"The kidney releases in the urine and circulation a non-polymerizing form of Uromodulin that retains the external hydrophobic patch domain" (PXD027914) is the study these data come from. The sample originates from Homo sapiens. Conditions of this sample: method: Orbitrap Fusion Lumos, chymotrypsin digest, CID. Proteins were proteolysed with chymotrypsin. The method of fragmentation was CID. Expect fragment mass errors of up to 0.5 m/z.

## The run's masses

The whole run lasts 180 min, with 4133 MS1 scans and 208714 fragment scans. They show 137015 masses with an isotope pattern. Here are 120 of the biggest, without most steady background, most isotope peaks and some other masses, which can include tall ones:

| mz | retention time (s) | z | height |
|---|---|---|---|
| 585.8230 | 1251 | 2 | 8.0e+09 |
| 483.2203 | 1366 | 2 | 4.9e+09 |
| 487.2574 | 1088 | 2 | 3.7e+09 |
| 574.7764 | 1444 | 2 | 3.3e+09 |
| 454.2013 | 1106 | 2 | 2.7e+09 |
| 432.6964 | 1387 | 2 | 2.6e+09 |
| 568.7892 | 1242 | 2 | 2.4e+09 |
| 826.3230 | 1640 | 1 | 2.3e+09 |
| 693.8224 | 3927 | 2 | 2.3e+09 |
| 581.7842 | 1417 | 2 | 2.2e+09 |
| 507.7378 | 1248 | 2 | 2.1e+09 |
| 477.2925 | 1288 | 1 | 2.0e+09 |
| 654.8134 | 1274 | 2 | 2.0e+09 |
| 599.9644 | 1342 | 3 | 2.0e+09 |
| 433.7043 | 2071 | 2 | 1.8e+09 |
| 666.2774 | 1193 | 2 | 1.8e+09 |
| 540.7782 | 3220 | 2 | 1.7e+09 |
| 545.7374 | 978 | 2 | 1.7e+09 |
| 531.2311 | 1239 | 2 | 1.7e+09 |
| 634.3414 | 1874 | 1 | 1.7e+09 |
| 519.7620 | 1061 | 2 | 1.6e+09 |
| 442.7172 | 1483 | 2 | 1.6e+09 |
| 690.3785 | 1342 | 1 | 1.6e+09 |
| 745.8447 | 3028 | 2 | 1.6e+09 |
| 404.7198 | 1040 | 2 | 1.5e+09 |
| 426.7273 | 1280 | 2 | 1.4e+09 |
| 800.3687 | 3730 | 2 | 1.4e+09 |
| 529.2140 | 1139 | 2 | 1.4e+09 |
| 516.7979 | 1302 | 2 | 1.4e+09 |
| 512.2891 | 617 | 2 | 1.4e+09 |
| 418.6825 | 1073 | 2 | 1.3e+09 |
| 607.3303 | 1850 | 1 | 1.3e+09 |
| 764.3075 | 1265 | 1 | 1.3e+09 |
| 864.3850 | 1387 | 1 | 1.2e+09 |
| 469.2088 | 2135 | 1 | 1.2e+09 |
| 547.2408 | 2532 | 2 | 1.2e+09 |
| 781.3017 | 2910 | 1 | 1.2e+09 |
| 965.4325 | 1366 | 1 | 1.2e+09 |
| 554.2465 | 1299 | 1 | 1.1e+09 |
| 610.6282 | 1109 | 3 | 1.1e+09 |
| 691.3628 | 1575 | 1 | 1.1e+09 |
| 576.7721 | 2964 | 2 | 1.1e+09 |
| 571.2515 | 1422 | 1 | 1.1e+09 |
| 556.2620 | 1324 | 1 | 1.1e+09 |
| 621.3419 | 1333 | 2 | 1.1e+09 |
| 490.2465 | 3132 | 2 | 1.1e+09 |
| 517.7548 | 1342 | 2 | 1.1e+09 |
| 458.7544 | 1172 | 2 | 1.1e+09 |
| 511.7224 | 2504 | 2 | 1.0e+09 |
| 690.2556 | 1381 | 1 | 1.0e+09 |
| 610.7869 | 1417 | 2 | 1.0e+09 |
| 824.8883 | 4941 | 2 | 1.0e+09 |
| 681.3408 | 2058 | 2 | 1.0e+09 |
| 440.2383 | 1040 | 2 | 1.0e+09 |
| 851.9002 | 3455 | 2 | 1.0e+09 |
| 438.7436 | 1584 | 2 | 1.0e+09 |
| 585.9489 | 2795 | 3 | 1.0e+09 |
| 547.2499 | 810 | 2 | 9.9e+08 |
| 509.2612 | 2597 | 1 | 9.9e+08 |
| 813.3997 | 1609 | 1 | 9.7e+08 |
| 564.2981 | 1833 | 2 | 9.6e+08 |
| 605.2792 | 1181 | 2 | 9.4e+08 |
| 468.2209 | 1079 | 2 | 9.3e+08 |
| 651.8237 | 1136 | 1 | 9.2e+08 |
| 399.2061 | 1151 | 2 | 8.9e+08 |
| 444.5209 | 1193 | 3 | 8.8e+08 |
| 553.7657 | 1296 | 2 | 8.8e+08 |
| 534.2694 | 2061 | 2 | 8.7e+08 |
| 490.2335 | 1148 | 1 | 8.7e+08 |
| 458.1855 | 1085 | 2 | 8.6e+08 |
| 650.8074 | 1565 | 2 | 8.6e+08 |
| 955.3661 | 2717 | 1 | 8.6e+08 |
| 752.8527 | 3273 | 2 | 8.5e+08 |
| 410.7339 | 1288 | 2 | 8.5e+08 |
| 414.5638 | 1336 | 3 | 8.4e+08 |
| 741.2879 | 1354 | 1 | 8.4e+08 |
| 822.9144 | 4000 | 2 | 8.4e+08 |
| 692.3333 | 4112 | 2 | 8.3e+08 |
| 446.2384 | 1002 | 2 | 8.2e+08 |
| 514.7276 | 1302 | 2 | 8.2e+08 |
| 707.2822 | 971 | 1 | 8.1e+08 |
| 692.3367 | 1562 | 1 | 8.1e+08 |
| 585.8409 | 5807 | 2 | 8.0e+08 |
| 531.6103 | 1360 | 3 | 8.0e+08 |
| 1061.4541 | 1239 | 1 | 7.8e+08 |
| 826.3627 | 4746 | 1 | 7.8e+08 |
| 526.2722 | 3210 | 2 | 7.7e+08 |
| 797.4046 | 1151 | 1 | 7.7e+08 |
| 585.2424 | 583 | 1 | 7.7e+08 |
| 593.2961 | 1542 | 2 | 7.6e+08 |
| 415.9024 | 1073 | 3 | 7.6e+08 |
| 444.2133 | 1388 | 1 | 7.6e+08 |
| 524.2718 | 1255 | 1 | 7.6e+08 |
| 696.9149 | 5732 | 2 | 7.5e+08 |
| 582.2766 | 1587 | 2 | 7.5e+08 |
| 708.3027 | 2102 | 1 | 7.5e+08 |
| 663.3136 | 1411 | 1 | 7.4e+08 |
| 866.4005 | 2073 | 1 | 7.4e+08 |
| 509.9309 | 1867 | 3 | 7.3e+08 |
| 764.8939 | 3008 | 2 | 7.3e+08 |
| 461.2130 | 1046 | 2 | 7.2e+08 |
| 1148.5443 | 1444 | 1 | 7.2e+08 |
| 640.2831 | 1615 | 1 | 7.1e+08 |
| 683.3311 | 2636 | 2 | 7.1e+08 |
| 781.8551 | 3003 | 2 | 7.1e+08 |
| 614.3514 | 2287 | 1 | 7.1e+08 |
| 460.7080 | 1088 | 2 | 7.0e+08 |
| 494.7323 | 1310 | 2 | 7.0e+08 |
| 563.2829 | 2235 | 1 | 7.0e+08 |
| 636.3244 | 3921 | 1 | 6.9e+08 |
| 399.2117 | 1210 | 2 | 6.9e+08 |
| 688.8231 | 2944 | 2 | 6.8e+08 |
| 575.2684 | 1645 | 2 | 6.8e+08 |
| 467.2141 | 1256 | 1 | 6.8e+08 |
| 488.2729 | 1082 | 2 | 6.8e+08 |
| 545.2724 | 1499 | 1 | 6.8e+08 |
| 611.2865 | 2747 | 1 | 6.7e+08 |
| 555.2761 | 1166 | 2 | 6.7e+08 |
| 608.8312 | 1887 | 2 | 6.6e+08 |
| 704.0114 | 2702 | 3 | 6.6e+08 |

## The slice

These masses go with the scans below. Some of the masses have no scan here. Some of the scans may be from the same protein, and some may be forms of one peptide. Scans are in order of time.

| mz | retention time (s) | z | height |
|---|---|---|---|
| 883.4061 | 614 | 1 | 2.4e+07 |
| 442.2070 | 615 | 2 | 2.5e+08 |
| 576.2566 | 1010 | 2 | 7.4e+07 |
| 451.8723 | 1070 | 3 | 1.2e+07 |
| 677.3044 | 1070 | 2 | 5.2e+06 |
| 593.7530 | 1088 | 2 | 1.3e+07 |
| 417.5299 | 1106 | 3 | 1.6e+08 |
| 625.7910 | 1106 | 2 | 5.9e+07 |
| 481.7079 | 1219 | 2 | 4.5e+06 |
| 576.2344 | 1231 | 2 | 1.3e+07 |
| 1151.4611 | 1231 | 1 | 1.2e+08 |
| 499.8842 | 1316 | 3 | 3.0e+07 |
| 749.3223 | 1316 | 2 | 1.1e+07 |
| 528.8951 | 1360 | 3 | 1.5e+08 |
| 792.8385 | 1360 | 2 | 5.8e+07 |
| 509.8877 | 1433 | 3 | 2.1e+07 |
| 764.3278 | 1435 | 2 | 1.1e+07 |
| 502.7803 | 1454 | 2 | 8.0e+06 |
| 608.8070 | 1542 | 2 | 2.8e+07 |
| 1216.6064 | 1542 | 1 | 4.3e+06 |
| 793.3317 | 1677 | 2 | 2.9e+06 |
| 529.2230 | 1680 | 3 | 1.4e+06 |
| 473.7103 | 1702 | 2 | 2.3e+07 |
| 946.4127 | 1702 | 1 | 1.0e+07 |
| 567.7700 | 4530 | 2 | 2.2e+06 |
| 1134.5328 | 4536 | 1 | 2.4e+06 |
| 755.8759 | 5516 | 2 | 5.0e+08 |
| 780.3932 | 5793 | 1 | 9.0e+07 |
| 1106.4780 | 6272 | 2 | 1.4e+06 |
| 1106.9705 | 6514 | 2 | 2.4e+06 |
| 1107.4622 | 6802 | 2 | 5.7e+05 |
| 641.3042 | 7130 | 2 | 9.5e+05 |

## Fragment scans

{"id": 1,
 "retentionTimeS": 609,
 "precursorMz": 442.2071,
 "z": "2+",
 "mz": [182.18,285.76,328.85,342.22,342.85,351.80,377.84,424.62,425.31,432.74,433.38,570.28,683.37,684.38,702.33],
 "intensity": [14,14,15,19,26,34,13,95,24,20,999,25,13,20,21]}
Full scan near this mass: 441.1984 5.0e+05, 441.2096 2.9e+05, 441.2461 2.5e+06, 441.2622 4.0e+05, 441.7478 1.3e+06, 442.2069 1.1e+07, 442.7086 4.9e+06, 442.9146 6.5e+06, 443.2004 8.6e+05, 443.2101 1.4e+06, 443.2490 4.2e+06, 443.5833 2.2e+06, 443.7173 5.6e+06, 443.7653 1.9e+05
Likeliest peptide: EALHNHY
P(correct): 99%
Protein: Immunoglobulin gamma-1 heavy chain (P0DOX5) (or a close relative)
Peak identities: 182.18 y1 | 351.80 b6++ | 433.38 precursor-H2O++ | 570.28 y4 | 684.38 b6-H2O | 702.33 b6

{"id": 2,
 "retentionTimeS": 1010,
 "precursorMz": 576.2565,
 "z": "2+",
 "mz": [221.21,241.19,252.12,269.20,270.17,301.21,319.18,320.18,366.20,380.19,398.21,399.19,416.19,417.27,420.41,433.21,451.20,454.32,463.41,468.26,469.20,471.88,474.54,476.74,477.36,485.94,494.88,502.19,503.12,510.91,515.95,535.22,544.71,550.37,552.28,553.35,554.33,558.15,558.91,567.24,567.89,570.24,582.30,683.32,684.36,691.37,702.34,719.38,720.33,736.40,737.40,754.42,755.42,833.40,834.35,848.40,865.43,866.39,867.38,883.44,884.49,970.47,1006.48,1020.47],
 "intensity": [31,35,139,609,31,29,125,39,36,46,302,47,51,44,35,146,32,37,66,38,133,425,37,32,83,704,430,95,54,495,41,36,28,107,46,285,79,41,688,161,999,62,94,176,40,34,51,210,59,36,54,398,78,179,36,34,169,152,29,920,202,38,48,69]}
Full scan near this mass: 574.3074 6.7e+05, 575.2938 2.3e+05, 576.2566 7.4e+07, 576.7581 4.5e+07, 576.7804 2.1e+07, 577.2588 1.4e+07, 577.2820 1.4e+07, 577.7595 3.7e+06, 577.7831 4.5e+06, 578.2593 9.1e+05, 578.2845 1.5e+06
Compared with scan 1, this peptide measures about 268.10 Da heavier. The peaks in common include scan 1's y4. Moved by the same mass, divided by the ion's charge: that scan's b6 to 970.47 (b8 here), b6++ to 485.94 (b8++ here).
Likeliest peptide: MHEALHNHY
P(correct): 99%
Protein: Immunoglobulin gamma-1 heavy chain (P0DOX5) (or a close relative)
Peak identities: 241.19 a2 | 252.12 b2-NH3 | 269.20 b2 | 301.21 y2-H2O | 319.18 y2 | 380.19 b3-H2O | 398.21 b3 | 399.19 b3 isotope | 416.19 y3-NH3 | 433.21 y3 | 451.20 b4-H2O | 469.20 b4 | 485.94 b8++ | 510.91 y8++ | 552.28 y4-H2O | 553.35 y4-NH3 | 567.24 precursor-H2O++ | 570.24 y4 | 582.30 b5 | 683.32 y5 | 684.36 y5 isotope | 691.37 a6 | 719.38 b6 | 720.33 b6 isotope | 736.40 y6-H2O | 737.40 y6-NH3 | 754.42 y6 | 755.42 y6 isotope | 833.40 b7 | 834.35 b7 isotope | 865.43 y7-H2O | 883.44 y7 | 884.49 y7 isotope | 970.47 b8 | 1020.47 y8

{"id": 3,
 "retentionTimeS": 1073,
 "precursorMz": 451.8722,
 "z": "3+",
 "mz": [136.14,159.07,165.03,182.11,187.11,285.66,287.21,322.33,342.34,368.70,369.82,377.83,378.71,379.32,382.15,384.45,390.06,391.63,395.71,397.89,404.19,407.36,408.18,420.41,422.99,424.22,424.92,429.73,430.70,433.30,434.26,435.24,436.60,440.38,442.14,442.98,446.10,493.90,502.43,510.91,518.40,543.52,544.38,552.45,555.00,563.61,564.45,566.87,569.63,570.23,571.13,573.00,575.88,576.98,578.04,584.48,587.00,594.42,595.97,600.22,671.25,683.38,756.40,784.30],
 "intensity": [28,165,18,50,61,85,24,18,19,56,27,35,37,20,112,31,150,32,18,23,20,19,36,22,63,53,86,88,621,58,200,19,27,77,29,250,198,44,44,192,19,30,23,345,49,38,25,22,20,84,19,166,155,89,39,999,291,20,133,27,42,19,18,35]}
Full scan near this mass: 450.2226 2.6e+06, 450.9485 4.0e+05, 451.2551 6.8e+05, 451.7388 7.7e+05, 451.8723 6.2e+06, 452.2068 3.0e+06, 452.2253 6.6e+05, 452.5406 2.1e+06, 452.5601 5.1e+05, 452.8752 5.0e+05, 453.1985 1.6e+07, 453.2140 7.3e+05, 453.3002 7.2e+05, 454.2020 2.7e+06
Relative to scan 2, the neutral mass is about 202.10 Da heavier. Recurring here: that scan's y4, y5 and y8++. Moved by the same mass, divided by the ion's charge: scan 2's b3 to 600.22 (b5 here), b4 to 671.25 (b6 here), b5 to 784.30 (b7 here), b8++ to 587.00 (b10++ here).
Likeliest peptide: SVM(ox)HEALHNHY
P(correct): 99%
Protein: Immunoglobulin gamma-1 heavy chain (P0DOX5) (or a close relative)
Peak identities: 136.14 immonium Y | 159.07 a2 | 182.11 y1 | 187.11 b2 | 285.66 y4++ | 377.83 y6++ | 390.06 y9+++ | 446.10 precursor-H2O+++ | 510.91 y8++ | 552.45 y4-H2O | 570.23 y4 | 571.13 y4 isotope | 584.48 y9++ | 587.00 b10++ | 600.22 b5 | 671.25 b6 | 683.38 y5 | 784.30 b7

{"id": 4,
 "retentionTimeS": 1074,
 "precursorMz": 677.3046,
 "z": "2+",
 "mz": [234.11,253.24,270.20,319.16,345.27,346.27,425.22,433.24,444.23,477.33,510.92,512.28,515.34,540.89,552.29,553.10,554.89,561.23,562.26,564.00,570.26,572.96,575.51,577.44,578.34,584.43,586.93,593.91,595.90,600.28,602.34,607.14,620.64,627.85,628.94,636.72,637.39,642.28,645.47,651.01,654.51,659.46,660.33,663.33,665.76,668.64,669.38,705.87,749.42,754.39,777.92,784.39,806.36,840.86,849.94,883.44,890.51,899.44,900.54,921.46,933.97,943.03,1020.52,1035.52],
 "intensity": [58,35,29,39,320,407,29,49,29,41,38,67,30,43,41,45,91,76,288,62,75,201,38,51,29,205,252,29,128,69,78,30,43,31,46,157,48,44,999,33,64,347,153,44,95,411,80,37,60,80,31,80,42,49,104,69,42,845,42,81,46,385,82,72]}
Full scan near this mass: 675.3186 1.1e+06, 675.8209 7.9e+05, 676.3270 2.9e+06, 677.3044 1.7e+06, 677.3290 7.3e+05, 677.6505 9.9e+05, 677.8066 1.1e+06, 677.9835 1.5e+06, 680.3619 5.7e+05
Same neutral mass as scan 3, at another charge and at about the same time. Recurring here: that scan's b5, b7, b10++, y4 and y9++.
Likeliest peptide: SVM(ox)HEALHNHY
P(correct): 99%
Protein: Immunoglobulin gamma-1 heavy chain (P0DOX5) (or a close relative)
Peak identities: 319.16 y2 | 433.24 y3 | 552.29 y4-H2O | 570.26 y4 | 584.43 y9++ | 586.93 b10++ | 600.28 b5 | 668.64 precursor-H2O++ | 754.39 y6 | 784.39 b7 | 883.44 y7 | 921.46 b8 | 1020.52 y8 | 1035.52 b9

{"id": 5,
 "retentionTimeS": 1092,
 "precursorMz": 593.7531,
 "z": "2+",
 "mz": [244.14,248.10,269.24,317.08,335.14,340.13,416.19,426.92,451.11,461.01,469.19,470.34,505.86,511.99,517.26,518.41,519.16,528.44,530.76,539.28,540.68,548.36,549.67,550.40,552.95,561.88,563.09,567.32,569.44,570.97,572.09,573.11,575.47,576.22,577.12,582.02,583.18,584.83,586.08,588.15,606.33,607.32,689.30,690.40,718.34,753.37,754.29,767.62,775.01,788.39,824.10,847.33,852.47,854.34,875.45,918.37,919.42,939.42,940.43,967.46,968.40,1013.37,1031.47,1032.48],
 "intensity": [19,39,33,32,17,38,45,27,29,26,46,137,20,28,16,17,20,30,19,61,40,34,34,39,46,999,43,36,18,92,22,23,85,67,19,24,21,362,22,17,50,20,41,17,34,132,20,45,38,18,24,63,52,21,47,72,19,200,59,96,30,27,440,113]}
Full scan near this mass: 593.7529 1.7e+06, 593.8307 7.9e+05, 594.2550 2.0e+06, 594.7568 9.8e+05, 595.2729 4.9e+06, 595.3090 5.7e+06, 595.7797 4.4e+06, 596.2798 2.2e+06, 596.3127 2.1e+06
Likeliest peptide: SC(cam)SVM(ox)HEALH
P(correct): 99%
Protein: Immunoglobulin gamma-1 heavy chain (P0DOX5) (or a close relative)
Peak identities: 248.10 b2 | 269.24 y2 | 317.08 b3-H2O | 335.14 b3 | 340.13 y3 | 416.19 b4-H2O | 469.19 y4 | 470.34 y8++ | 550.40 y9++ | 584.83 precursor-H2O++ | 606.33 y5 | 607.32 y5 isotope | 718.34 b6 | 753.37 y6 | 754.29 y6 isotope | 847.33 b7 | 852.47 y7 | 918.37 b8 | 919.42 b8 isotope | 939.42 y8 | 940.43 y8 isotope | 1013.37 b9-H2O | 1031.47 b9 | 1032.48 b9 isotope

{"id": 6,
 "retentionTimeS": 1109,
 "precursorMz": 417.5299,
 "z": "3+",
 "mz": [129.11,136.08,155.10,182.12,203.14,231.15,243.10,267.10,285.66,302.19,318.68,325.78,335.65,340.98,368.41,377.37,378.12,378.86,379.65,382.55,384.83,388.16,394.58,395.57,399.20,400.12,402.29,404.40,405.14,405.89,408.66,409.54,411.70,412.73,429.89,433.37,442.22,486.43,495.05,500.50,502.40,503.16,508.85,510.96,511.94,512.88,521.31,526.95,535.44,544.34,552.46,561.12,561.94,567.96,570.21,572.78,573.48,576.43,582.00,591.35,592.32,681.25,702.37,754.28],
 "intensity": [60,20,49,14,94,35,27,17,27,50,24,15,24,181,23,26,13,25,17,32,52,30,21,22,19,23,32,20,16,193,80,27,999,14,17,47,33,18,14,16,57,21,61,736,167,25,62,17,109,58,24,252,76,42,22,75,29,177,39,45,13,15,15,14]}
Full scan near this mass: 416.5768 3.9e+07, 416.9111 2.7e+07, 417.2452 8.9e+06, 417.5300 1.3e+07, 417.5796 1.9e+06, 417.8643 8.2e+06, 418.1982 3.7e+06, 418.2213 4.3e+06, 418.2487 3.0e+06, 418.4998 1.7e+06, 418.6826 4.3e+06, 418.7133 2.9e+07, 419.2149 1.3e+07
Against scan 2, this peptide measures about 99.07 Da heavier. The peaks in common include that scan's y4 and y8++. Moved by the same mass, divided by the ion's charge: scan 2's b8++ to 535.44 (b9++ here).
Likeliest peptide: VMHEALHNHY
P(correct): 99%
Protein: Immunoglobulin gamma-1 heavy chain (P0DOX5) (or a close relative)
Peak identities: 203.14 a2 | 231.15 b2 | 340.98 y8+++ or b6++ | 411.70 precursor-H2O+++ | 442.22 y7++ | 510.96 y8++ | 535.44 b9++ | 570.21 y4 | 576.43 y9++

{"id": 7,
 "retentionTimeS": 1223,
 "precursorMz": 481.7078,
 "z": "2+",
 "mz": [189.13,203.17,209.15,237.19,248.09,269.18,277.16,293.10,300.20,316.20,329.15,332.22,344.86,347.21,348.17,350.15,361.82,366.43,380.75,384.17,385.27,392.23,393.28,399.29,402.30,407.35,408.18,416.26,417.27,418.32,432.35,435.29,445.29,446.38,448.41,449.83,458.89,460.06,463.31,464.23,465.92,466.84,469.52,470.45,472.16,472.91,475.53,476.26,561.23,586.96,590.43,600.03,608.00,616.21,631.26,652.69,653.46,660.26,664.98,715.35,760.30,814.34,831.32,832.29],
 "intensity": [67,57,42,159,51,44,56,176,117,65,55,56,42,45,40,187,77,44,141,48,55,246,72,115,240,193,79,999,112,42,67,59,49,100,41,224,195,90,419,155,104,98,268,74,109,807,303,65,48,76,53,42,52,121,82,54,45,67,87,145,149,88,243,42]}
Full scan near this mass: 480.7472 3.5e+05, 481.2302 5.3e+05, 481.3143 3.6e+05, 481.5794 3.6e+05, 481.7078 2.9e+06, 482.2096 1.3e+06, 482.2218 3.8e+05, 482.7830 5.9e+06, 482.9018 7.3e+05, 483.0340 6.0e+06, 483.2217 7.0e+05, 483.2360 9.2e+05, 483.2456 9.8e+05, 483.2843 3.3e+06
Likeliest peptide: C(cam)SVM(ox)HEAL
P(correct): 99%
Protein: Immunoglobulin gamma-1 heavy chain (P0DOX5) (or a close relative)
Peak identities: 203.17 y2 | 248.09 b2 | 329.15 b3-H2O | 332.22 y3 | 347.21 b3 | 380.75 b6++ | 416.26 b7++ | 472.91 precursor-H2O++ | 476.26 b4-H2O | 616.21 y5 | 631.26 b5 | 715.35 y6 | 760.30 b6 | 831.32 b7 | 832.29 b7 isotope

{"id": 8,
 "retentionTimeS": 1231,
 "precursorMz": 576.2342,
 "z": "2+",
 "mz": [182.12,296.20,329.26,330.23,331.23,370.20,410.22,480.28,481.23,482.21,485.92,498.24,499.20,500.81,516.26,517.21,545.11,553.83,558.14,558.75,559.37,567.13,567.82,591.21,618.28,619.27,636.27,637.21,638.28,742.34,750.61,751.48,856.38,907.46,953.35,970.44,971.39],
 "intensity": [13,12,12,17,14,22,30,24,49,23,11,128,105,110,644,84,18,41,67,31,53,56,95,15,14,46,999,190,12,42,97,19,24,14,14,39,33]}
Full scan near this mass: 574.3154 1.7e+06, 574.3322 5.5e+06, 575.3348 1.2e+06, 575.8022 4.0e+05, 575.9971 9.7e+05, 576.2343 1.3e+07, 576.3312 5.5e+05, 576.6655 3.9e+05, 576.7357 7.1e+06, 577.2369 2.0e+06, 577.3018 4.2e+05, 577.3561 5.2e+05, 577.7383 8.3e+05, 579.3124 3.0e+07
Likeliest peptide: ESNGQPENNY
P(correct): 99%
Protein: Immunoglobulin gamma-1 heavy chain (P0DOX5) (or a close relative)
Peak identities: 182.12 y1 | 296.20 y2 | 370.20 b4-H2O | 410.22 y3 | 498.24 b5-H2O | 516.26 b5 | 517.21 b5 isotope | 618.28 y5-H2O | 619.27 y5-NH3 | 636.27 y5 | 637.21 y5 isotope | 742.34 b7 | 856.38 b8 | 953.35 b9-NH3 | 970.44 b9

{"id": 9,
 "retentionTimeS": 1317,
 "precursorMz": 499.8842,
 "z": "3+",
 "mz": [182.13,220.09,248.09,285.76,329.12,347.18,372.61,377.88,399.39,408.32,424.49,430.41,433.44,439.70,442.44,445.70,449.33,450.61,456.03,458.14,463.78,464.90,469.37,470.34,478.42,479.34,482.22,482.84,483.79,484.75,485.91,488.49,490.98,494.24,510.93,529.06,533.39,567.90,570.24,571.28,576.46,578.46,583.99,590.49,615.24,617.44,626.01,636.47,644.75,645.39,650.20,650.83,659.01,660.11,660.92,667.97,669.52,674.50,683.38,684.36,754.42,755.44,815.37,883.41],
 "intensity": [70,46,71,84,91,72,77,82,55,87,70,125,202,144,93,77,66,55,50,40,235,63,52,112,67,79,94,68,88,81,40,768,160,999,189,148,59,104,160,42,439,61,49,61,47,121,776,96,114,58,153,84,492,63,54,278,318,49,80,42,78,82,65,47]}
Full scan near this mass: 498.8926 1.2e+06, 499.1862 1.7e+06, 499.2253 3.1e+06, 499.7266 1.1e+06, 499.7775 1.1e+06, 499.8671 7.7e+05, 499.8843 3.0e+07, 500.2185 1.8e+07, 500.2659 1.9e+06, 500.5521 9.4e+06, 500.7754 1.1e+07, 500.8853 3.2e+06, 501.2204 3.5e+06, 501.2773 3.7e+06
Compared with scan 6, the neutral mass is about 247.06 Da heavier. Shared peaks include scan 6's y4, y7++, y8++ and y9++. Moved by the same mass, divided by the ion's charge: scan 6's b9++ to 659.01 (b11++ here).
Likeliest peptide: C(cam)SVMHEALHNHY
P(correct): 99%
Protein: Immunoglobulin gamma-1 heavy chain (P0DOX5) (or a close relative)
Peak identities: 182.13 y1 | 220.09 a2 | 248.09 b2 | 285.76 y4++ | 329.12 b3-H2O | 347.18 b3 | 372.61 b6++ | 377.88 y6++ | 408.32 b7++ | 439.70 b11+++ | 442.44 y7++ | 494.24 precursor-H2O+++ | 510.93 y8++ | 533.39 b9++ | 570.24 y4 | 571.28 y4 isotope | 576.46 y9++ | 590.49 b10++ | 615.24 b5 | 626.01 y10++ | 659.01 b11++ | 669.52 y11++ | 683.38 y5 | 684.36 y5 isotope | 754.42 y6 | 815.37 b7 | 883.41 y7

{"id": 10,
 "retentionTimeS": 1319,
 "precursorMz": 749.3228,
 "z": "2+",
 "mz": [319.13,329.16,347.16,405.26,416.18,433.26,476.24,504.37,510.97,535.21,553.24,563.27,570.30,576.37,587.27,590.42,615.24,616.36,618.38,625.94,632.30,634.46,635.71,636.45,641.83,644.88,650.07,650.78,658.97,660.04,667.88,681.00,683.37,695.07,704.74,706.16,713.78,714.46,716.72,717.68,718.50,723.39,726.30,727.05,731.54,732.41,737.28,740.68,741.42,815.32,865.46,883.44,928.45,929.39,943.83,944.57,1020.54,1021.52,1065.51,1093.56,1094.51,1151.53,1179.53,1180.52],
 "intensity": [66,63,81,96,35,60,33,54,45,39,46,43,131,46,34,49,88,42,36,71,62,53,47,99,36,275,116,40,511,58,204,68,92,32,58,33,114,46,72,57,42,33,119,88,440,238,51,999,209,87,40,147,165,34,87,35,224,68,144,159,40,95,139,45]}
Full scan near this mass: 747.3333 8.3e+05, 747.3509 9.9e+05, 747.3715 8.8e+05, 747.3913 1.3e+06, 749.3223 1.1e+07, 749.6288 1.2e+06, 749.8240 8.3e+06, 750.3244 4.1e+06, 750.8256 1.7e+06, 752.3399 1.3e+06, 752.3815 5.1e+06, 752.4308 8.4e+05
Same neutral mass as scan 9, in a different charge state and at about the same time. Recurring here: scan 9's b7, b11++, y4, y5, y7, y8++, y9++ and y10++.
Likeliest peptide: C(cam)SVMHEALHNHY
P(correct): 99%
Protein: Immunoglobulin gamma-1 heavy chain (P0DOX5) (or a close relative)
Peak identities: 329.16 b3-H2O | 347.16 b3 | 416.18 y3-NH3 | 433.26 y3 | 510.97 y8++ | 553.24 y4-NH3 | 570.30 y4 | 576.37 y9++ | 587.27 a5 | 615.24 b5 | 616.36 b5 isotope | 625.94 y10++ | 658.97 b11++ | 683.37 y5 | 726.30 b6-H2O | 737.28 y6-NH3 | 740.68 precursor-H2O++ | 815.32 b7 | 865.46 y7-H2O | 883.44 y7 | 928.45 b8 | 929.39 b8 isotope | 1020.54 y8 | 1021.52 y8 isotope | 1065.51 b9 | 1151.53 y9 | 1179.53 b10 | 1180.52 b10 isotope

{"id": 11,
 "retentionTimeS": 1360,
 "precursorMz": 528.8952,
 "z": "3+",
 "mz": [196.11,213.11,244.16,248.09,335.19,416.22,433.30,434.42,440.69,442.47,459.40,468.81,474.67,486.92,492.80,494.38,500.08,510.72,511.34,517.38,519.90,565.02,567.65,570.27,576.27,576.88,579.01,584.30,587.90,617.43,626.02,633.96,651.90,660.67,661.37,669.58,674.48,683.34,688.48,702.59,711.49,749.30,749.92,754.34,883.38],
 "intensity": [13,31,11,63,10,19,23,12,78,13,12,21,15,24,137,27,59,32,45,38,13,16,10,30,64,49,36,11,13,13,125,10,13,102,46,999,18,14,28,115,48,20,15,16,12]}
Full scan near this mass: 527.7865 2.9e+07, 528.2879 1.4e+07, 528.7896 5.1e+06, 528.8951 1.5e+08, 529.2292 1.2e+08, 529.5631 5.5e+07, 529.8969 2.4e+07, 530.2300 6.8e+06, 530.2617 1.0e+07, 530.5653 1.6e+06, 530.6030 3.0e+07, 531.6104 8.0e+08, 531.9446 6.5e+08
Relative to scan 10, the neutral mass is about 87.03 Da heavier. The peaks in common include scan 10's y4, y8++, y9++ and y10++. Moved by the same mass, divided by the ion's charge: that scan's b11++ to 702.59 (b12++ here).
Likeliest peptide: SC(cam)SVMHEALHNHY
P(correct): 99%
Protein: Immunoglobulin gamma-1 heavy chain (P0DOX5) (or a close relative)
Peak identities: 248.09 b2 | 510.72 y8++ | 570.27 y4 | 576.27 y9++ | 626.02 y10++ | 660.67 y11-H2O++ or y11-NH3++ | 669.58 y11++ | 702.59 b12++

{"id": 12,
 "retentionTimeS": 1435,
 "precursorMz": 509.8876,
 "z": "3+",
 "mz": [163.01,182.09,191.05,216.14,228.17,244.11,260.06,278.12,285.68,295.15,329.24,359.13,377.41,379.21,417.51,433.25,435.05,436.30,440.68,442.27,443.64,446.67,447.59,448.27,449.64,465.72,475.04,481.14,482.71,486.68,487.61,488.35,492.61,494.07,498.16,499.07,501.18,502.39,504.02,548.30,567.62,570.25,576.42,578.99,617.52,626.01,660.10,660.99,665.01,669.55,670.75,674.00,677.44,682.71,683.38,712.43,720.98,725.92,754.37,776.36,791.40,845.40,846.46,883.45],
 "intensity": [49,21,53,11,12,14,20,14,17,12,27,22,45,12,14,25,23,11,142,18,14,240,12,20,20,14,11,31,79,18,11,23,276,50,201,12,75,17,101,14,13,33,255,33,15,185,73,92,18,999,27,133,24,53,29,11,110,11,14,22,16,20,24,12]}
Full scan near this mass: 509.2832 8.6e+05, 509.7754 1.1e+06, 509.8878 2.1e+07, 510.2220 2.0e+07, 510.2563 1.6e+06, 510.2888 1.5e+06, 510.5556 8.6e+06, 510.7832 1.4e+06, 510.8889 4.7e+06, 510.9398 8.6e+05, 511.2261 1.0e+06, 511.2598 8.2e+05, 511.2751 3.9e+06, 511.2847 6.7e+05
Relative to scan 11, the neutral mass is about 57.02 Da lighter. Recurring here: that scan's y4, y9++, y10++ and y11++. Moved by the same mass, divided by the ion's charge: that scan's b2 to 191.05, b12++ to 674.00.
Likeliest peptide: SCSVMHEALHNHY
P(correct): 99%
Protein: Immunoglobulin gamma-1 heavy chain (P0DOX5) (or a close relative)
Peak identities: 163.01 a2 | 182.09 y1 | 191.05 b2 | 359.13 b4-H2O | 433.25 y3 | 440.68 y11-H2O+++ | 446.67 y11+++ | 504.02 precursor-H2O+++ | 570.25 y4 | 576.42 y9++ | 626.01 y10++ | 669.55 y11++ | 674.00 b12++ | 683.38 y5 | 720.98 y12++

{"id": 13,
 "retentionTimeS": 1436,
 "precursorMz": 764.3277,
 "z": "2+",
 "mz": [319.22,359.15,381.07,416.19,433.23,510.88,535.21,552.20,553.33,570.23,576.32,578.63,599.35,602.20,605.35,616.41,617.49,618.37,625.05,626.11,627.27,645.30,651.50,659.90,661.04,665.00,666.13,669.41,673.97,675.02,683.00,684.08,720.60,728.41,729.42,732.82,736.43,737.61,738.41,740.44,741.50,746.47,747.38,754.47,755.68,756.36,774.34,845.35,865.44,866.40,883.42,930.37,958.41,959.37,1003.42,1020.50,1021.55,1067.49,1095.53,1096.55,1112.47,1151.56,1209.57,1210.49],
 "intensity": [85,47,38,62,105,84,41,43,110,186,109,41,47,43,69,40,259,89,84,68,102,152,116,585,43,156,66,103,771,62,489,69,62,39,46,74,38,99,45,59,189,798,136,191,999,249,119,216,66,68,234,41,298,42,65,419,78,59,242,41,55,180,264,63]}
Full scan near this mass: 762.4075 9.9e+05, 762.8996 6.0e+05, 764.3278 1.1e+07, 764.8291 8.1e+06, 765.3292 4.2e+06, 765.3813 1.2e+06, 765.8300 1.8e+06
Same neutral mass as scan 12, at another charge and at about the same time. The peaks in common include scan 12's b12++, y3, y4, y9++ and y11++.
Likeliest peptide: SCSVMHEALHNHY
P(correct): 99%
Protein: Immunoglobulin gamma-1 heavy chain (P0DOX5) (or a close relative)
Peak identities: 319.22 y2 | 359.15 b4-H2O | 416.19 y3-NH3 | 433.23 y3 | 510.88 y8++ | 552.20 y4-H2O | 553.33 y4-NH3 | 570.23 y4 | 576.32 y9++ | 627.27 b6-H2O | 645.30 b6 | 669.41 y11++ | 673.97 b12++ | 736.43 y6-H2O | 754.47 y6 | 755.68 precursor-H2O++ | 756.36 b7-H2O | 774.34 b7 | 845.35 b8 | 865.44 y7-H2O | 866.40 y7-NH3 | 883.42 y7 | 958.41 b9 | 959.37 b9 isotope | 1003.42 y8-NH3 | 1020.50 y8 | 1021.55 y8 isotope | 1067.49 a10 | 1095.53 b10 | 1096.55 b10 isotope | 1151.56 y9 | 1209.57 b11 | 1210.49 b11 isotope

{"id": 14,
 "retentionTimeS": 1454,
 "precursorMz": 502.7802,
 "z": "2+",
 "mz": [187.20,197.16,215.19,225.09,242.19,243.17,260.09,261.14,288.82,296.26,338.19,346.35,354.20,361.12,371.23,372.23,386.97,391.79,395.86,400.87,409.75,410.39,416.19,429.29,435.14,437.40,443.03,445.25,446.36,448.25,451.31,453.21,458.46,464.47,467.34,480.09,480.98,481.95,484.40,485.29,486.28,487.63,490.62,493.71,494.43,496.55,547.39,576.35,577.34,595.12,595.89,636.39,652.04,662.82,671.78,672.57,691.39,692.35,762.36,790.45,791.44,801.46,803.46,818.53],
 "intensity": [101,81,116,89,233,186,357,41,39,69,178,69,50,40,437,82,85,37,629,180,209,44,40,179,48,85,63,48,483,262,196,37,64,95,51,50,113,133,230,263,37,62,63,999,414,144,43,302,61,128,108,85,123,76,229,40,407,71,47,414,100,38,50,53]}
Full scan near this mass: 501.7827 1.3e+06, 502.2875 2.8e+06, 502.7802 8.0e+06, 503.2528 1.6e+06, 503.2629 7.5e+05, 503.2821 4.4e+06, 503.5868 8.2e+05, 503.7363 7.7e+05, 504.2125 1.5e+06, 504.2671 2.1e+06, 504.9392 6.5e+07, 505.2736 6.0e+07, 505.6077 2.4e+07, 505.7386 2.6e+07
Likeliest peptide: LTVDKSRW
P(correct): 99%
Protein: Immunoglobulin gamma-1 heavy chain (P0DOX5) (or a close relative)
Peak identities: 187.20 a2 | 197.16 b2-H2O | 215.19 b2 | 288.82 y4++ | 296.26 b3-H2O | 346.35 y5++ | 361.12 y2 | 395.86 y6++ | 400.87 b7++ | 429.29 b4 | 446.36 y7++ | 448.25 y3 | 493.71 precursor-H2O++ | 576.35 y4 | 577.34 y4 isotope | 691.39 y5 | 692.35 y5 isotope | 790.45 y6 | 791.44 y6 isotope

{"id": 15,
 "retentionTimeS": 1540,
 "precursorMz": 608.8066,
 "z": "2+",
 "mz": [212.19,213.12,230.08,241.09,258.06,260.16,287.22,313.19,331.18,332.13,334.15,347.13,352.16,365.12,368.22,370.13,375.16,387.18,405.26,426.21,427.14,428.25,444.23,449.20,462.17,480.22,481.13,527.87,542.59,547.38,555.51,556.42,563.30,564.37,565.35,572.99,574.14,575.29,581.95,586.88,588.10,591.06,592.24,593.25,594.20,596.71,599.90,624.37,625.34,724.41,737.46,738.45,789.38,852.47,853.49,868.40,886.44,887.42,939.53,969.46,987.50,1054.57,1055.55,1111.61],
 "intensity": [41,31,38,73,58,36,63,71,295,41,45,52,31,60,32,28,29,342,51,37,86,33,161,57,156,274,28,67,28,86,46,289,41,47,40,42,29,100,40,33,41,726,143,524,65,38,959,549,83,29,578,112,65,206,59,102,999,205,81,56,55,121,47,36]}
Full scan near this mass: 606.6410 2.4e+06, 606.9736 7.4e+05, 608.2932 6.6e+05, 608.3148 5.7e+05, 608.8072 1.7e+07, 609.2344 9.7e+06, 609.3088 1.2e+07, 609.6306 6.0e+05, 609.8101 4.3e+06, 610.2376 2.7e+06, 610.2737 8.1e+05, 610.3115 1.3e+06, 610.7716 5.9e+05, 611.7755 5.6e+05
Likeliest peptide: KTTPPVLDSDGS
P(correct): 99%
Protein: Immunoglobulin gamma-1 heavy chain (P0DOX5) (or a close relative)
Peak identities: 212.19 b2-H2O | 230.08 b2 | 260.16 y3-H2O | 313.19 b3-H2O | 331.18 b3 | 347.13 y4-H2O | 365.12 y4 | 428.25 b4 | 462.17 y5-H2O | 480.22 y5 | 481.13 y5 isotope | 556.42 b11++ | 575.29 y6-H2O | 593.25 y6 | 594.20 y6 isotope | 599.90 precursor-H2O++ | 624.37 b6 | 625.34 b6 isotope | 737.46 b7 | 738.45 b7 isotope | 789.38 y8 | 852.47 b8 | 853.49 b8 isotope | 868.40 y9-H2O | 886.44 y9 | 887.42 y9 isotope | 939.53 b9 | 969.46 y10-H2O | 987.50 y10 | 1054.57 b10 | 1055.55 b10 isotope | 1111.61 b11

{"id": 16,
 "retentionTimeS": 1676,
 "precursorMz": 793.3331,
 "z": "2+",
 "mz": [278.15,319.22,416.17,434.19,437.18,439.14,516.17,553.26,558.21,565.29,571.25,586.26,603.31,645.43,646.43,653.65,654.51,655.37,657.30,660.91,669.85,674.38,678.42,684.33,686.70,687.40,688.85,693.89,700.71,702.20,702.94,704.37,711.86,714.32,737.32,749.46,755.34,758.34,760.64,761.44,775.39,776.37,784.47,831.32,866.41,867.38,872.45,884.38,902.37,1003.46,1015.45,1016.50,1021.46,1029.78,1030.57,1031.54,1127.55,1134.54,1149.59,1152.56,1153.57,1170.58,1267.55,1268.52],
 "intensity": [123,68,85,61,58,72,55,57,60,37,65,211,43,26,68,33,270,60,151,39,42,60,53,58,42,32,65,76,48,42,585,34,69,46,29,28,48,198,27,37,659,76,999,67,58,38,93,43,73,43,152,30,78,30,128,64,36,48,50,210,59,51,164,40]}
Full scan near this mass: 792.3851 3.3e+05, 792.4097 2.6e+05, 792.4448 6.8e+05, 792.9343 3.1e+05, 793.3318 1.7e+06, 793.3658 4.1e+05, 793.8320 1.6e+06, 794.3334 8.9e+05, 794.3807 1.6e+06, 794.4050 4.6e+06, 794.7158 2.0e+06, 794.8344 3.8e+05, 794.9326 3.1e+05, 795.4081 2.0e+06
Against scan 13, the neutral mass is about 58.01 Da heavier. Shared peaks include that scan's y2 and y11++. Shifted by that mass, divided by the ion's charge: that scan's b11 to 1267.55, b12++ to 702.94.
Likeliest peptide: SC(cam)SVMHEALHN(deam)HY
P(correct): 90%
Protein: Immunoglobulin gamma-1 heavy chain (P0DOX5) (or a close relative)
Peak identities: 319.22 y2 | 416.17 b4-H2O or y3-H2O | 553.26 y4-H2O | 565.29 b5 | 571.25 y4 | 669.85 y11++ | 702.20 b6 | 702.94 b12++ | 737.32 y6-H2O | 755.34 y6 | 784.47 precursor-H2O++ | 831.32 b7 | 866.41 y7-H2O | 902.37 b8 | 1003.46 y8-H2O | 1015.45 b9 | 1016.50 b9 isotope | 1021.46 y8 | 1152.56 y9 or b10 | 1267.55 b11 | 1268.52 b11 isotope

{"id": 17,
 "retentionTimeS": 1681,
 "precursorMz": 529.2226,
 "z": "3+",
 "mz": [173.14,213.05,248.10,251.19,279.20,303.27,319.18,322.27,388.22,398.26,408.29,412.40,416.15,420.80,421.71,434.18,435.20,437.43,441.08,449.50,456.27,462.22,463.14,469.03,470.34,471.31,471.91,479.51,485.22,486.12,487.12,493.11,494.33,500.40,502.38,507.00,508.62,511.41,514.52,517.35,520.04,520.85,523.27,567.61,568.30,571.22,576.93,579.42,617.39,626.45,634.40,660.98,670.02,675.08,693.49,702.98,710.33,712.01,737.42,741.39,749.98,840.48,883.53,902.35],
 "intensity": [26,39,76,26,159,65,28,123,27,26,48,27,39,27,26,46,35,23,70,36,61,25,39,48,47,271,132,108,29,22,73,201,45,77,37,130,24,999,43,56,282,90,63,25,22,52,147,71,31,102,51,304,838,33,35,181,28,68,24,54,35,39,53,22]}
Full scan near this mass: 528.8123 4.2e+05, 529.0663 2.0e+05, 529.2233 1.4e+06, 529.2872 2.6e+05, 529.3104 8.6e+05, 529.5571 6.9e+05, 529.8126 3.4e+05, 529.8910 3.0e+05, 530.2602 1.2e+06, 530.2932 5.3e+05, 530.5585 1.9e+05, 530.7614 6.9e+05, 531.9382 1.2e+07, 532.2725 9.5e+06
The same neutral mass as scan 16, at another charge and at about the same time. The peaks in common include that scan's b8, b12++, y2, y4 and y11++.
Likeliest peptide: SC(cam)SVMHEALHN(deam)HY
P(correct): 98%
Protein: Immunoglobulin gamma-1 heavy chain (P0DOX5) (or a close relative)
Peak identities: 248.10 b2 | 319.18 y2 | 511.41 y8++ | 571.22 y4 | 576.93 y9++ or b10++ | 626.45 y10++ | 660.98 y11-H2O++ | 670.02 y11++ | 702.98 b12++ | 749.98 y12++ | 902.35 b8

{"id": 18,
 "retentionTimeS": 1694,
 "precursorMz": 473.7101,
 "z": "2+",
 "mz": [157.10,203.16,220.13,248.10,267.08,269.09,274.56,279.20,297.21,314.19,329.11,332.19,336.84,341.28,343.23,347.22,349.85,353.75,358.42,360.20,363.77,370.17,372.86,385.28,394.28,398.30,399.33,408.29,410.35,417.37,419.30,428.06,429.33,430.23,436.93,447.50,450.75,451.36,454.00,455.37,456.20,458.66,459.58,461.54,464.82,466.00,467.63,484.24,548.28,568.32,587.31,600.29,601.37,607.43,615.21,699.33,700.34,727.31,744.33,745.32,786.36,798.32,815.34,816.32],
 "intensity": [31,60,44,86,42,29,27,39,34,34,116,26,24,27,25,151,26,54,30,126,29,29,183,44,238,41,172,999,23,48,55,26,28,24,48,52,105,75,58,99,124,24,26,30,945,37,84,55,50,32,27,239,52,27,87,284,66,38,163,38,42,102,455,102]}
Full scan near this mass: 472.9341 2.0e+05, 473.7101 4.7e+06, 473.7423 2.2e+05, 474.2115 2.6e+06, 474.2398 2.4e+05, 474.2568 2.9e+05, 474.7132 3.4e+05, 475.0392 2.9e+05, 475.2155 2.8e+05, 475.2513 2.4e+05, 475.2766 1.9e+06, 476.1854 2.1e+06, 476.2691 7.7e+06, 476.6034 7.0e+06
Relative to scan 7, the neutral mass is about 16.00 Da lighter. Shared peaks include scan 7's b2, b3, y2 and y3. Moved by the same mass, divided by the ion's charge: that scan's b5 to 615.21, b6 to 744.33, b6++ to 372.86, b7 to 815.34, b7++ to 408.29.
Likeliest peptide: C(cam)SVMHEAL
P(correct): 99%
Protein: Immunoglobulin gamma-1 heavy chain (P0DOX5) (or a close relative)
Peak identities: 203.16 y2 | 220.13 a2 | 248.10 b2 | 314.19 y3-H2O | 329.11 b3-H2O | 332.19 y3 | 347.22 b3 | 372.86 b6++ | 408.29 b7++ | 464.82 precursor-H2O++ | 600.29 y5 | 601.37 y5 isotope | 615.21 b5 | 699.33 y6 | 700.34 y6 isotope | 744.33 b6 | 745.32 b6 isotope | 786.36 y7 | 815.34 b7 | 816.32 b7 isotope

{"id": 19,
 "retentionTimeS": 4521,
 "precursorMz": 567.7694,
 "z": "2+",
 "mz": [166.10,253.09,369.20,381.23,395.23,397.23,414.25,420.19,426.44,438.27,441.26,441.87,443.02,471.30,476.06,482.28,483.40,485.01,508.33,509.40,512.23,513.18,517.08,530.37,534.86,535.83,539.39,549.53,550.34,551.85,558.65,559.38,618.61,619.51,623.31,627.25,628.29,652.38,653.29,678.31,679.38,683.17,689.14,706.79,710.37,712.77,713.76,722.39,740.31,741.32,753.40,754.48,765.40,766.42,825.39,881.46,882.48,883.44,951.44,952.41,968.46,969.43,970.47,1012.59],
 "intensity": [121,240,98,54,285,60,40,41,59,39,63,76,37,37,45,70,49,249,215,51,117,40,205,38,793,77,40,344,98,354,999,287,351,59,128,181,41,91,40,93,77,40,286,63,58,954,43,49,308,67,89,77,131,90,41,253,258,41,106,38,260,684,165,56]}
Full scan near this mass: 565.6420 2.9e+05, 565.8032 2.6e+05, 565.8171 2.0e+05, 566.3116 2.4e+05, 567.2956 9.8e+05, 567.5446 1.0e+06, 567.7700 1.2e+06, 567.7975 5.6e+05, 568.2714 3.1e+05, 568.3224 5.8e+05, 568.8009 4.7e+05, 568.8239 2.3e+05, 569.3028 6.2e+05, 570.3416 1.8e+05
Likeliest peptide: TPPVLDSDGSF
P(correct): 99%
Protein: Immunoglobulin gamma-1 heavy chain (P0DOX5) (or a close relative)
Peak identities: 166.10 y1 | 253.09 y2 | 395.23 b4 | 508.33 b5 | 509.40 b5 isotope | 512.23 y5 | 513.18 y5 isotope | 558.65 precursor-H2O++ | 623.31 b6 | 627.25 y6 | 628.29 y6 isotope | 710.37 b7 | 722.39 y7-H2O | 740.31 y7 | 741.32 y7 isotope | 825.39 b8 | 882.48 b9 | 883.44 b9 isotope | 951.44 b10-H2O | 952.41 b10-H2O isotope | 969.43 b10 | 970.47 b10 isotope

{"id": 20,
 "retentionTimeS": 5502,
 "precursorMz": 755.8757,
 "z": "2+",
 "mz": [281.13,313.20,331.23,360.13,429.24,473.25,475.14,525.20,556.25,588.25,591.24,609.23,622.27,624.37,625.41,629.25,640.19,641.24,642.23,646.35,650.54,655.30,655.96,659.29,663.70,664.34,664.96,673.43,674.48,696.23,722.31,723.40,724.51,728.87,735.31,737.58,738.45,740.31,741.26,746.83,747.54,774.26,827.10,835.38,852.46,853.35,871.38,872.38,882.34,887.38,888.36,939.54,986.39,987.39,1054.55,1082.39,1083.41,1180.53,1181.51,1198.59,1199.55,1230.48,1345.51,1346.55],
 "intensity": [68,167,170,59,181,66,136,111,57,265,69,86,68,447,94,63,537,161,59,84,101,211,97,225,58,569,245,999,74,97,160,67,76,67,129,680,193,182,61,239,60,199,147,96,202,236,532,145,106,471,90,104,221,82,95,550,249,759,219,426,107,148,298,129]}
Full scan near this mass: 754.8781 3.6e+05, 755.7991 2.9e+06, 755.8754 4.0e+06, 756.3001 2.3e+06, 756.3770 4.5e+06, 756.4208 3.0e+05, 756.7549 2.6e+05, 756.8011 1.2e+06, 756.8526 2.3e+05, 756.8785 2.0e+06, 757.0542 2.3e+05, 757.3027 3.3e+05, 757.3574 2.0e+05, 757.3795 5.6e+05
Relative to scan 15, the neutral mass is about 294.14 Da heavier. Recurring here: scan 15's b3, b6, b7, b8, b9, b10 and b11++. Moved by the same mass: that scan's y4 to 659.29 (y6 here), y5 to 774.26 (y7 here), y6 to 887.38 (y8 here), y9 to 1180.53 (y11 here).
Likeliest peptide: KTTPPVLDSDGSFF
P(correct): 99%
Protein: Immunoglobulin gamma-1 heavy chain (P0DOX5) (or a close relative)
Peak identities: 313.20 b3-H2O or y2 | 331.23 b3 | 525.20 b5 | 556.25 b11++ | 624.37 b6 | 625.41 b6 isotope | 659.29 y6 | 673.43 b13++ | 737.58 b7 | 738.45 b7 isotope | 746.83 precursor-H2O++ | 774.26 y7 | 835.38 b8-NH3 | 852.46 b8 | 887.38 y8 | 888.36 y8 isotope | 939.54 b9 | 986.39 y9 | 987.39 y9 isotope | 1054.55 b10 | 1180.53 y11 | 1198.59 b12 | 1199.55 b12 isotope | 1345.51 b13 | 1346.55 b13 isotope

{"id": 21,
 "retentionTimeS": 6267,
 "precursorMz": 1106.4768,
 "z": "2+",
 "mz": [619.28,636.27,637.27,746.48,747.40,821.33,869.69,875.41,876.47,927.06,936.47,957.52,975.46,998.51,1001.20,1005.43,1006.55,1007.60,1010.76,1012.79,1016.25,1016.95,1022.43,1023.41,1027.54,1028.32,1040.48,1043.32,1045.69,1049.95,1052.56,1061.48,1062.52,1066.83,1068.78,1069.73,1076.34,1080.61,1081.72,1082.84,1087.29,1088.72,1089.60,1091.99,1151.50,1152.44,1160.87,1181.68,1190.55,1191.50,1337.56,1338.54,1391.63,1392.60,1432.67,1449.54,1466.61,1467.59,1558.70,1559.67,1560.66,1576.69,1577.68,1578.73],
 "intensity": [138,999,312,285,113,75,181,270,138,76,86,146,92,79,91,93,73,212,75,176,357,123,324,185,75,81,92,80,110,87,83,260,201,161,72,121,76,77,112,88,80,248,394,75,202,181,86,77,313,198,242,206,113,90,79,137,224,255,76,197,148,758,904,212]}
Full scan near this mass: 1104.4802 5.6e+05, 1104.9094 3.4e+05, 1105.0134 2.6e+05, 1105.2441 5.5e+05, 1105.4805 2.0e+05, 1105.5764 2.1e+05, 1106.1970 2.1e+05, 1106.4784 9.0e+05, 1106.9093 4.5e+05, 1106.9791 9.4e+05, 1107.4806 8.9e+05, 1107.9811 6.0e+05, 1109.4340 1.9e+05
Likeliest peptide: YPSDIAVEWESNGQPENNY
P(correct): 90%
Protein: Immunoglobulin gamma-1 heavy chain (P0DOX5) (or a close relative)
Peak identities: 619.28 a6 or y5-NH3 | 636.27 y5 | 637.27 y5 isotope | 746.48 b7 | 747.40 b7 isotope | 821.33 y7 | 875.41 b8 | 876.47 b8 isotope | 1005.43 y9-NH3 | 1006.55 y9-NH3 isotope | 1022.43 y9 | 1023.41 y9 isotope | 1061.48 b9 | 1062.52 b9 isotope | 1151.50 y10 | 1152.44 y10 isotope | 1190.55 b10 | 1191.50 b10 isotope | 1337.56 y11 | 1338.54 y11 isotope | 1391.63 b12 | 1392.60 b12 isotope | 1449.54 y12-NH3 | 1466.61 y12 | 1467.59 y12 isotope | 1558.70 b14-H2O | 1559.67 b14-NH3 | 1560.66 b14-NH3 isotope | 1576.69 b14 | 1577.68 b14 isotope

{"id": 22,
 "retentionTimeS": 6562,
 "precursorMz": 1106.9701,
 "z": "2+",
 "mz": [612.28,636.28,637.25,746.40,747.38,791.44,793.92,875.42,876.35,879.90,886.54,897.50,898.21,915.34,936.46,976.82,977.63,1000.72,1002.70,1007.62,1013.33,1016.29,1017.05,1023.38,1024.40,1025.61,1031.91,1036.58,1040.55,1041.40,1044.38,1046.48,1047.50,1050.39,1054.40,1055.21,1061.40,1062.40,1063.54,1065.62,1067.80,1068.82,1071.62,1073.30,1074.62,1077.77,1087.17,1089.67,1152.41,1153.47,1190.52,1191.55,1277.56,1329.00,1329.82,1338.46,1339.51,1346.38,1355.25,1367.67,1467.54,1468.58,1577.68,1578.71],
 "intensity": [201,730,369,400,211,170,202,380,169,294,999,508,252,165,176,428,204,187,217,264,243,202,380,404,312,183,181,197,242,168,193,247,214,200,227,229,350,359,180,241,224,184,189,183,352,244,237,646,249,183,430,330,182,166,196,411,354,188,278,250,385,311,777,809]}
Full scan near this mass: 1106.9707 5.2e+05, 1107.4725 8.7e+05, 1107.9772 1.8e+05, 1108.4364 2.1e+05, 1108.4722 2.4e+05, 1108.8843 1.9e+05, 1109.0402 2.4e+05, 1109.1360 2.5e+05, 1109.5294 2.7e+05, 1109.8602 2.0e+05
Compared with scan 21, this peptide measures about 0.99 Da heavier. The peaks in common include scan 21's b7, b8, b9, b10 and y5.
Likeliest peptide: YPSDIAVEWESN(deam)GQPENNY
P(correct): 80%
Other candidates: YPSDIAVEWESNGQ(deam)PENNY (5%)
Protein: Immunoglobulin gamma-1 heavy chain (P0DOX5) (or a close relative)
Peak identities (best match): 636.28 y5 | 637.25 y5 isotope | 746.40 b7 | 747.38 b7 isotope | 875.42 b8 | 876.35 b8 isotope | 936.46 y8 | 1023.38 y9 | 1024.40 y9 isotope | 1061.40 b9 | 1152.41 y10 | 1153.47 y10 isotope | 1190.52 b10 | 1191.55 b10 isotope | 1277.56 b11 | 1338.46 y11 | 1339.51 y11 isotope | 1467.54 y12 | 1468.58 y12 isotope | 1577.68 b14 | 1578.71 b14 isotope

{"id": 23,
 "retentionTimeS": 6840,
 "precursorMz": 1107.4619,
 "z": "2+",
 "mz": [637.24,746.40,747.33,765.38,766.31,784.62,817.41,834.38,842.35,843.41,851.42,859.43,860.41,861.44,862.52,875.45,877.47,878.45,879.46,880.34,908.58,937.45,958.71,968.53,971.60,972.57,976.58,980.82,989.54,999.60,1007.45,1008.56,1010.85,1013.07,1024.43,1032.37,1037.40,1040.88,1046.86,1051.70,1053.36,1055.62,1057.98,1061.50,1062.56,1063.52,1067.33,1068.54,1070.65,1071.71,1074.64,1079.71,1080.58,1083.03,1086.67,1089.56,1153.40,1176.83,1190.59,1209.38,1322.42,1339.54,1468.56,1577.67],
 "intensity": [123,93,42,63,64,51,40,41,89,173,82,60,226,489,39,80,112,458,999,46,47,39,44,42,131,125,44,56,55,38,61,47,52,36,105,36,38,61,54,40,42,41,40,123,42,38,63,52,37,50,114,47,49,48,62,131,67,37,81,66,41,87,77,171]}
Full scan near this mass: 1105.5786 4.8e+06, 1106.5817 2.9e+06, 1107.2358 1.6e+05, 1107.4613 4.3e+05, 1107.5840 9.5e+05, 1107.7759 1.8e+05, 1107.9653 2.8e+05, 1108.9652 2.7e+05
Likeliest peptide: YPSDIAVEWESN(deam)GQPEN(deam)NY
P(correct): 45%
Other candidates: YPSDIAVEWESN(deam)GQPENN(deam)Y (40%)
Protein: Immunoglobulin gamma-1 heavy chain (P0DOX5) (or a close relative)
Peak identities (best match): 637.24 y5 | 746.40 b7 | 765.38 y6 | 875.45 b8 | 937.45 y8 | 1007.45 y9-NH3 | 1008.56 y9-NH3 isotope | 1024.43 y9 | 1061.50 b9 | 1062.56 b9 isotope | 1153.40 y10 | 1190.59 b10 | 1322.42 y11-NH3 | 1339.54 y11 | 1468.56 y12 | 1577.67 b14

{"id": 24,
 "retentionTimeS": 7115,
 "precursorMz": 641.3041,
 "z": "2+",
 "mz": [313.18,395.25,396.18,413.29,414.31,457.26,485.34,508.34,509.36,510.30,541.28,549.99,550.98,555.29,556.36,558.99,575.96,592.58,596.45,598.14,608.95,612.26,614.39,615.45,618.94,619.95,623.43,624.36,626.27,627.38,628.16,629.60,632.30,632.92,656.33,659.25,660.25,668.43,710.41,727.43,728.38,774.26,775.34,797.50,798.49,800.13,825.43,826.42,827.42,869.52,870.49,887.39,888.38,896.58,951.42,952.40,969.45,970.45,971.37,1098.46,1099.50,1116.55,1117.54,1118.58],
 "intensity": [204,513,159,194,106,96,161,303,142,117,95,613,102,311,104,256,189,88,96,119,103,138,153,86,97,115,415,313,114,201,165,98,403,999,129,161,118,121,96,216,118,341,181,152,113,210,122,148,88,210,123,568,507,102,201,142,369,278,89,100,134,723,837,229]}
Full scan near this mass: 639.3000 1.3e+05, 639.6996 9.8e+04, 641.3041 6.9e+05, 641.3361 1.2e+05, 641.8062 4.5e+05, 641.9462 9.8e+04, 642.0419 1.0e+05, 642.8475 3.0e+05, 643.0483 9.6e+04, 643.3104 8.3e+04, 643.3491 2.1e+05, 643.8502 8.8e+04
Relative to scan 19, this peptide measures about 147.07 Da heavier. Recurring here: that scan's b4, b5, b6, b7, b8 and b10. Moved by the same mass: scan 19's y1 to 313.18 (y2 here), y5 to 659.25 (y6 here), y6 to 774.26 (y7 here), y7 to 887.39 (y8 here).
Likeliest peptide: TPPVLDSDGSFF
P(correct): 99%
Protein: Immunoglobulin gamma-1 heavy chain (P0DOX5) (or a close relative)
Peak identities: 313.18 y2 | 395.25 b4 | 396.18 b4 isotope | 457.26 y4 | 508.34 b5 | 623.43 b6 | 632.30 precursor-H2O++ | 659.25 y6 | 710.41 b7 | 774.26 y7 | 775.34 y7 isotope | 825.43 b8 | 887.39 y8 | 951.42 b10-H2O | 952.40 b10-H2O isotope | 969.45 b10 | 970.45 b10 isotope | 1098.46 b11-H2O | 1116.55 b11

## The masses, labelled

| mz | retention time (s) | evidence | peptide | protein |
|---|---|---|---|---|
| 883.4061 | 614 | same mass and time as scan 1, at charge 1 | EALHNHY | Immunoglobulin gamma-1 heavy chain (P0DOX5) (or a close relative) |
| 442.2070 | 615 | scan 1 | EALHNHY | Immunoglobulin gamma-1 heavy chain (P0DOX5) (or a close relative) |
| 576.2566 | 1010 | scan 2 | MHEALHNHY | Immunoglobulin gamma-1 heavy chain (P0DOX5) (or a close relative) |
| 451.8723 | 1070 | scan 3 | SVM(ox)HEALHNHY | Immunoglobulin gamma-1 heavy chain (P0DOX5) (or a close relative) |
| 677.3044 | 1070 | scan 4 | SVM(ox)HEALHNHY | Immunoglobulin gamma-1 heavy chain (P0DOX5) (or a close relative) |
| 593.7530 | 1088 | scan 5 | SC(cam)SVM(ox)HEALH | Immunoglobulin gamma-1 heavy chain (P0DOX5) (or a close relative) |
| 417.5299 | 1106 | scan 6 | VMHEALHNHY | Immunoglobulin gamma-1 heavy chain (P0DOX5) (or a close relative) |
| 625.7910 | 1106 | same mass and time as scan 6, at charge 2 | VMHEALHNHY | Immunoglobulin gamma-1 heavy chain (P0DOX5) (or a close relative) |
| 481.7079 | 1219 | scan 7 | C(cam)SVM(ox)HEAL | Immunoglobulin gamma-1 heavy chain (P0DOX5) (or a close relative) |
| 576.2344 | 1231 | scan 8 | ESNGQPENNY | Immunoglobulin gamma-1 heavy chain (P0DOX5) (or a close relative) |
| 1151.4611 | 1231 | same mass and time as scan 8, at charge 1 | ESNGQPENNY | Immunoglobulin gamma-1 heavy chain (P0DOX5) (or a close relative) |
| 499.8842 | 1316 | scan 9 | C(cam)SVMHEALHNHY | Immunoglobulin gamma-1 heavy chain (P0DOX5) (or a close relative) |
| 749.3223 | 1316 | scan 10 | C(cam)SVMHEALHNHY | Immunoglobulin gamma-1 heavy chain (P0DOX5) (or a close relative) |
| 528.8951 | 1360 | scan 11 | SC(cam)SVMHEALHNHY | Immunoglobulin gamma-1 heavy chain (P0DOX5) (or a close relative) |
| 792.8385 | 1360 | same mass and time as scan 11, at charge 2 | SC(cam)SVMHEALHNHY | Immunoglobulin gamma-1 heavy chain (P0DOX5) (or a close relative) |
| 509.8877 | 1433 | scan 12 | SCSVMHEALHNHY | Immunoglobulin gamma-1 heavy chain (P0DOX5) (or a close relative) |
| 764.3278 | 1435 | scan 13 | SCSVMHEALHNHY | Immunoglobulin gamma-1 heavy chain (P0DOX5) (or a close relative) |
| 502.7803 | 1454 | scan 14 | LTVDKSRW | Immunoglobulin gamma-1 heavy chain (P0DOX5) (or a close relative) |
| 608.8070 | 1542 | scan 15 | KTTPPVLDSDGS | Immunoglobulin gamma-1 heavy chain (P0DOX5) (or a close relative) |
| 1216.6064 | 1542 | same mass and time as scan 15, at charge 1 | KTTPPVLDSDGS | Immunoglobulin gamma-1 heavy chain (P0DOX5) (or a close relative) |
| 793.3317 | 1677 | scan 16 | SC(cam)SVMHEALHN(deam)HY | Immunoglobulin gamma-1 heavy chain (P0DOX5) (or a close relative) |
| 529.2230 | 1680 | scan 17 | SC(cam)SVMHEALHN(deam)HY | Immunoglobulin gamma-1 heavy chain (P0DOX5) (or a close relative) |
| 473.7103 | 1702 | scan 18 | C(cam)SVMHEAL | Immunoglobulin gamma-1 heavy chain (P0DOX5) (or a close relative) |
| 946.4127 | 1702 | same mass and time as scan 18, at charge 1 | C(cam)SVMHEAL | Immunoglobulin gamma-1 heavy chain (P0DOX5) (or a close relative) |
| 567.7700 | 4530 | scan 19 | TPPVLDSDGSF | Immunoglobulin gamma-1 heavy chain (P0DOX5) (or a close relative) |
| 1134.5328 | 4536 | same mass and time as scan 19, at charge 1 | TPPVLDSDGSF | Immunoglobulin gamma-1 heavy chain (P0DOX5) (or a close relative) |
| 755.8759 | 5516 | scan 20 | KTTPPVLDSDGSFF | Immunoglobulin gamma-1 heavy chain (P0DOX5) (or a close relative) |
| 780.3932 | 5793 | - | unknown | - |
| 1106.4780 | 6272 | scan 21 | YPSDIAVEWESNGQPENNY | Immunoglobulin gamma-1 heavy chain (P0DOX5) (or a close relative) |
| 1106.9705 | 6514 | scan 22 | YPSDIAVEWESN(deam)GQPENNY (site uncertain) | Immunoglobulin gamma-1 heavy chain (P0DOX5) (or a close relative) |
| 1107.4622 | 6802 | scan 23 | YPSDIAVEWESN(deam)GQPEN(deam)NY (site uncertain) | Immunoglobulin gamma-1 heavy chain (P0DOX5) (or a close relative) |
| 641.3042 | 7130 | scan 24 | TPPVLDSDGSFF | Immunoglobulin gamma-1 heavy chain (P0DOX5) (or a close relative) |

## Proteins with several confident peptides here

- Scans 1, 2, 3, 4, 5, 6, 7, 8, 9, 10, 11, 12, 13, 14, 15, 16, 17, 18, 19, 20, 21, 22, 23 and 24: 15 peptides of Immunoglobulin gamma-1 heavy chain (P0DOX5). These scans cover residues 375-407, 412-419 and 426-438 of its 449 residues. Each could also come from a close relative.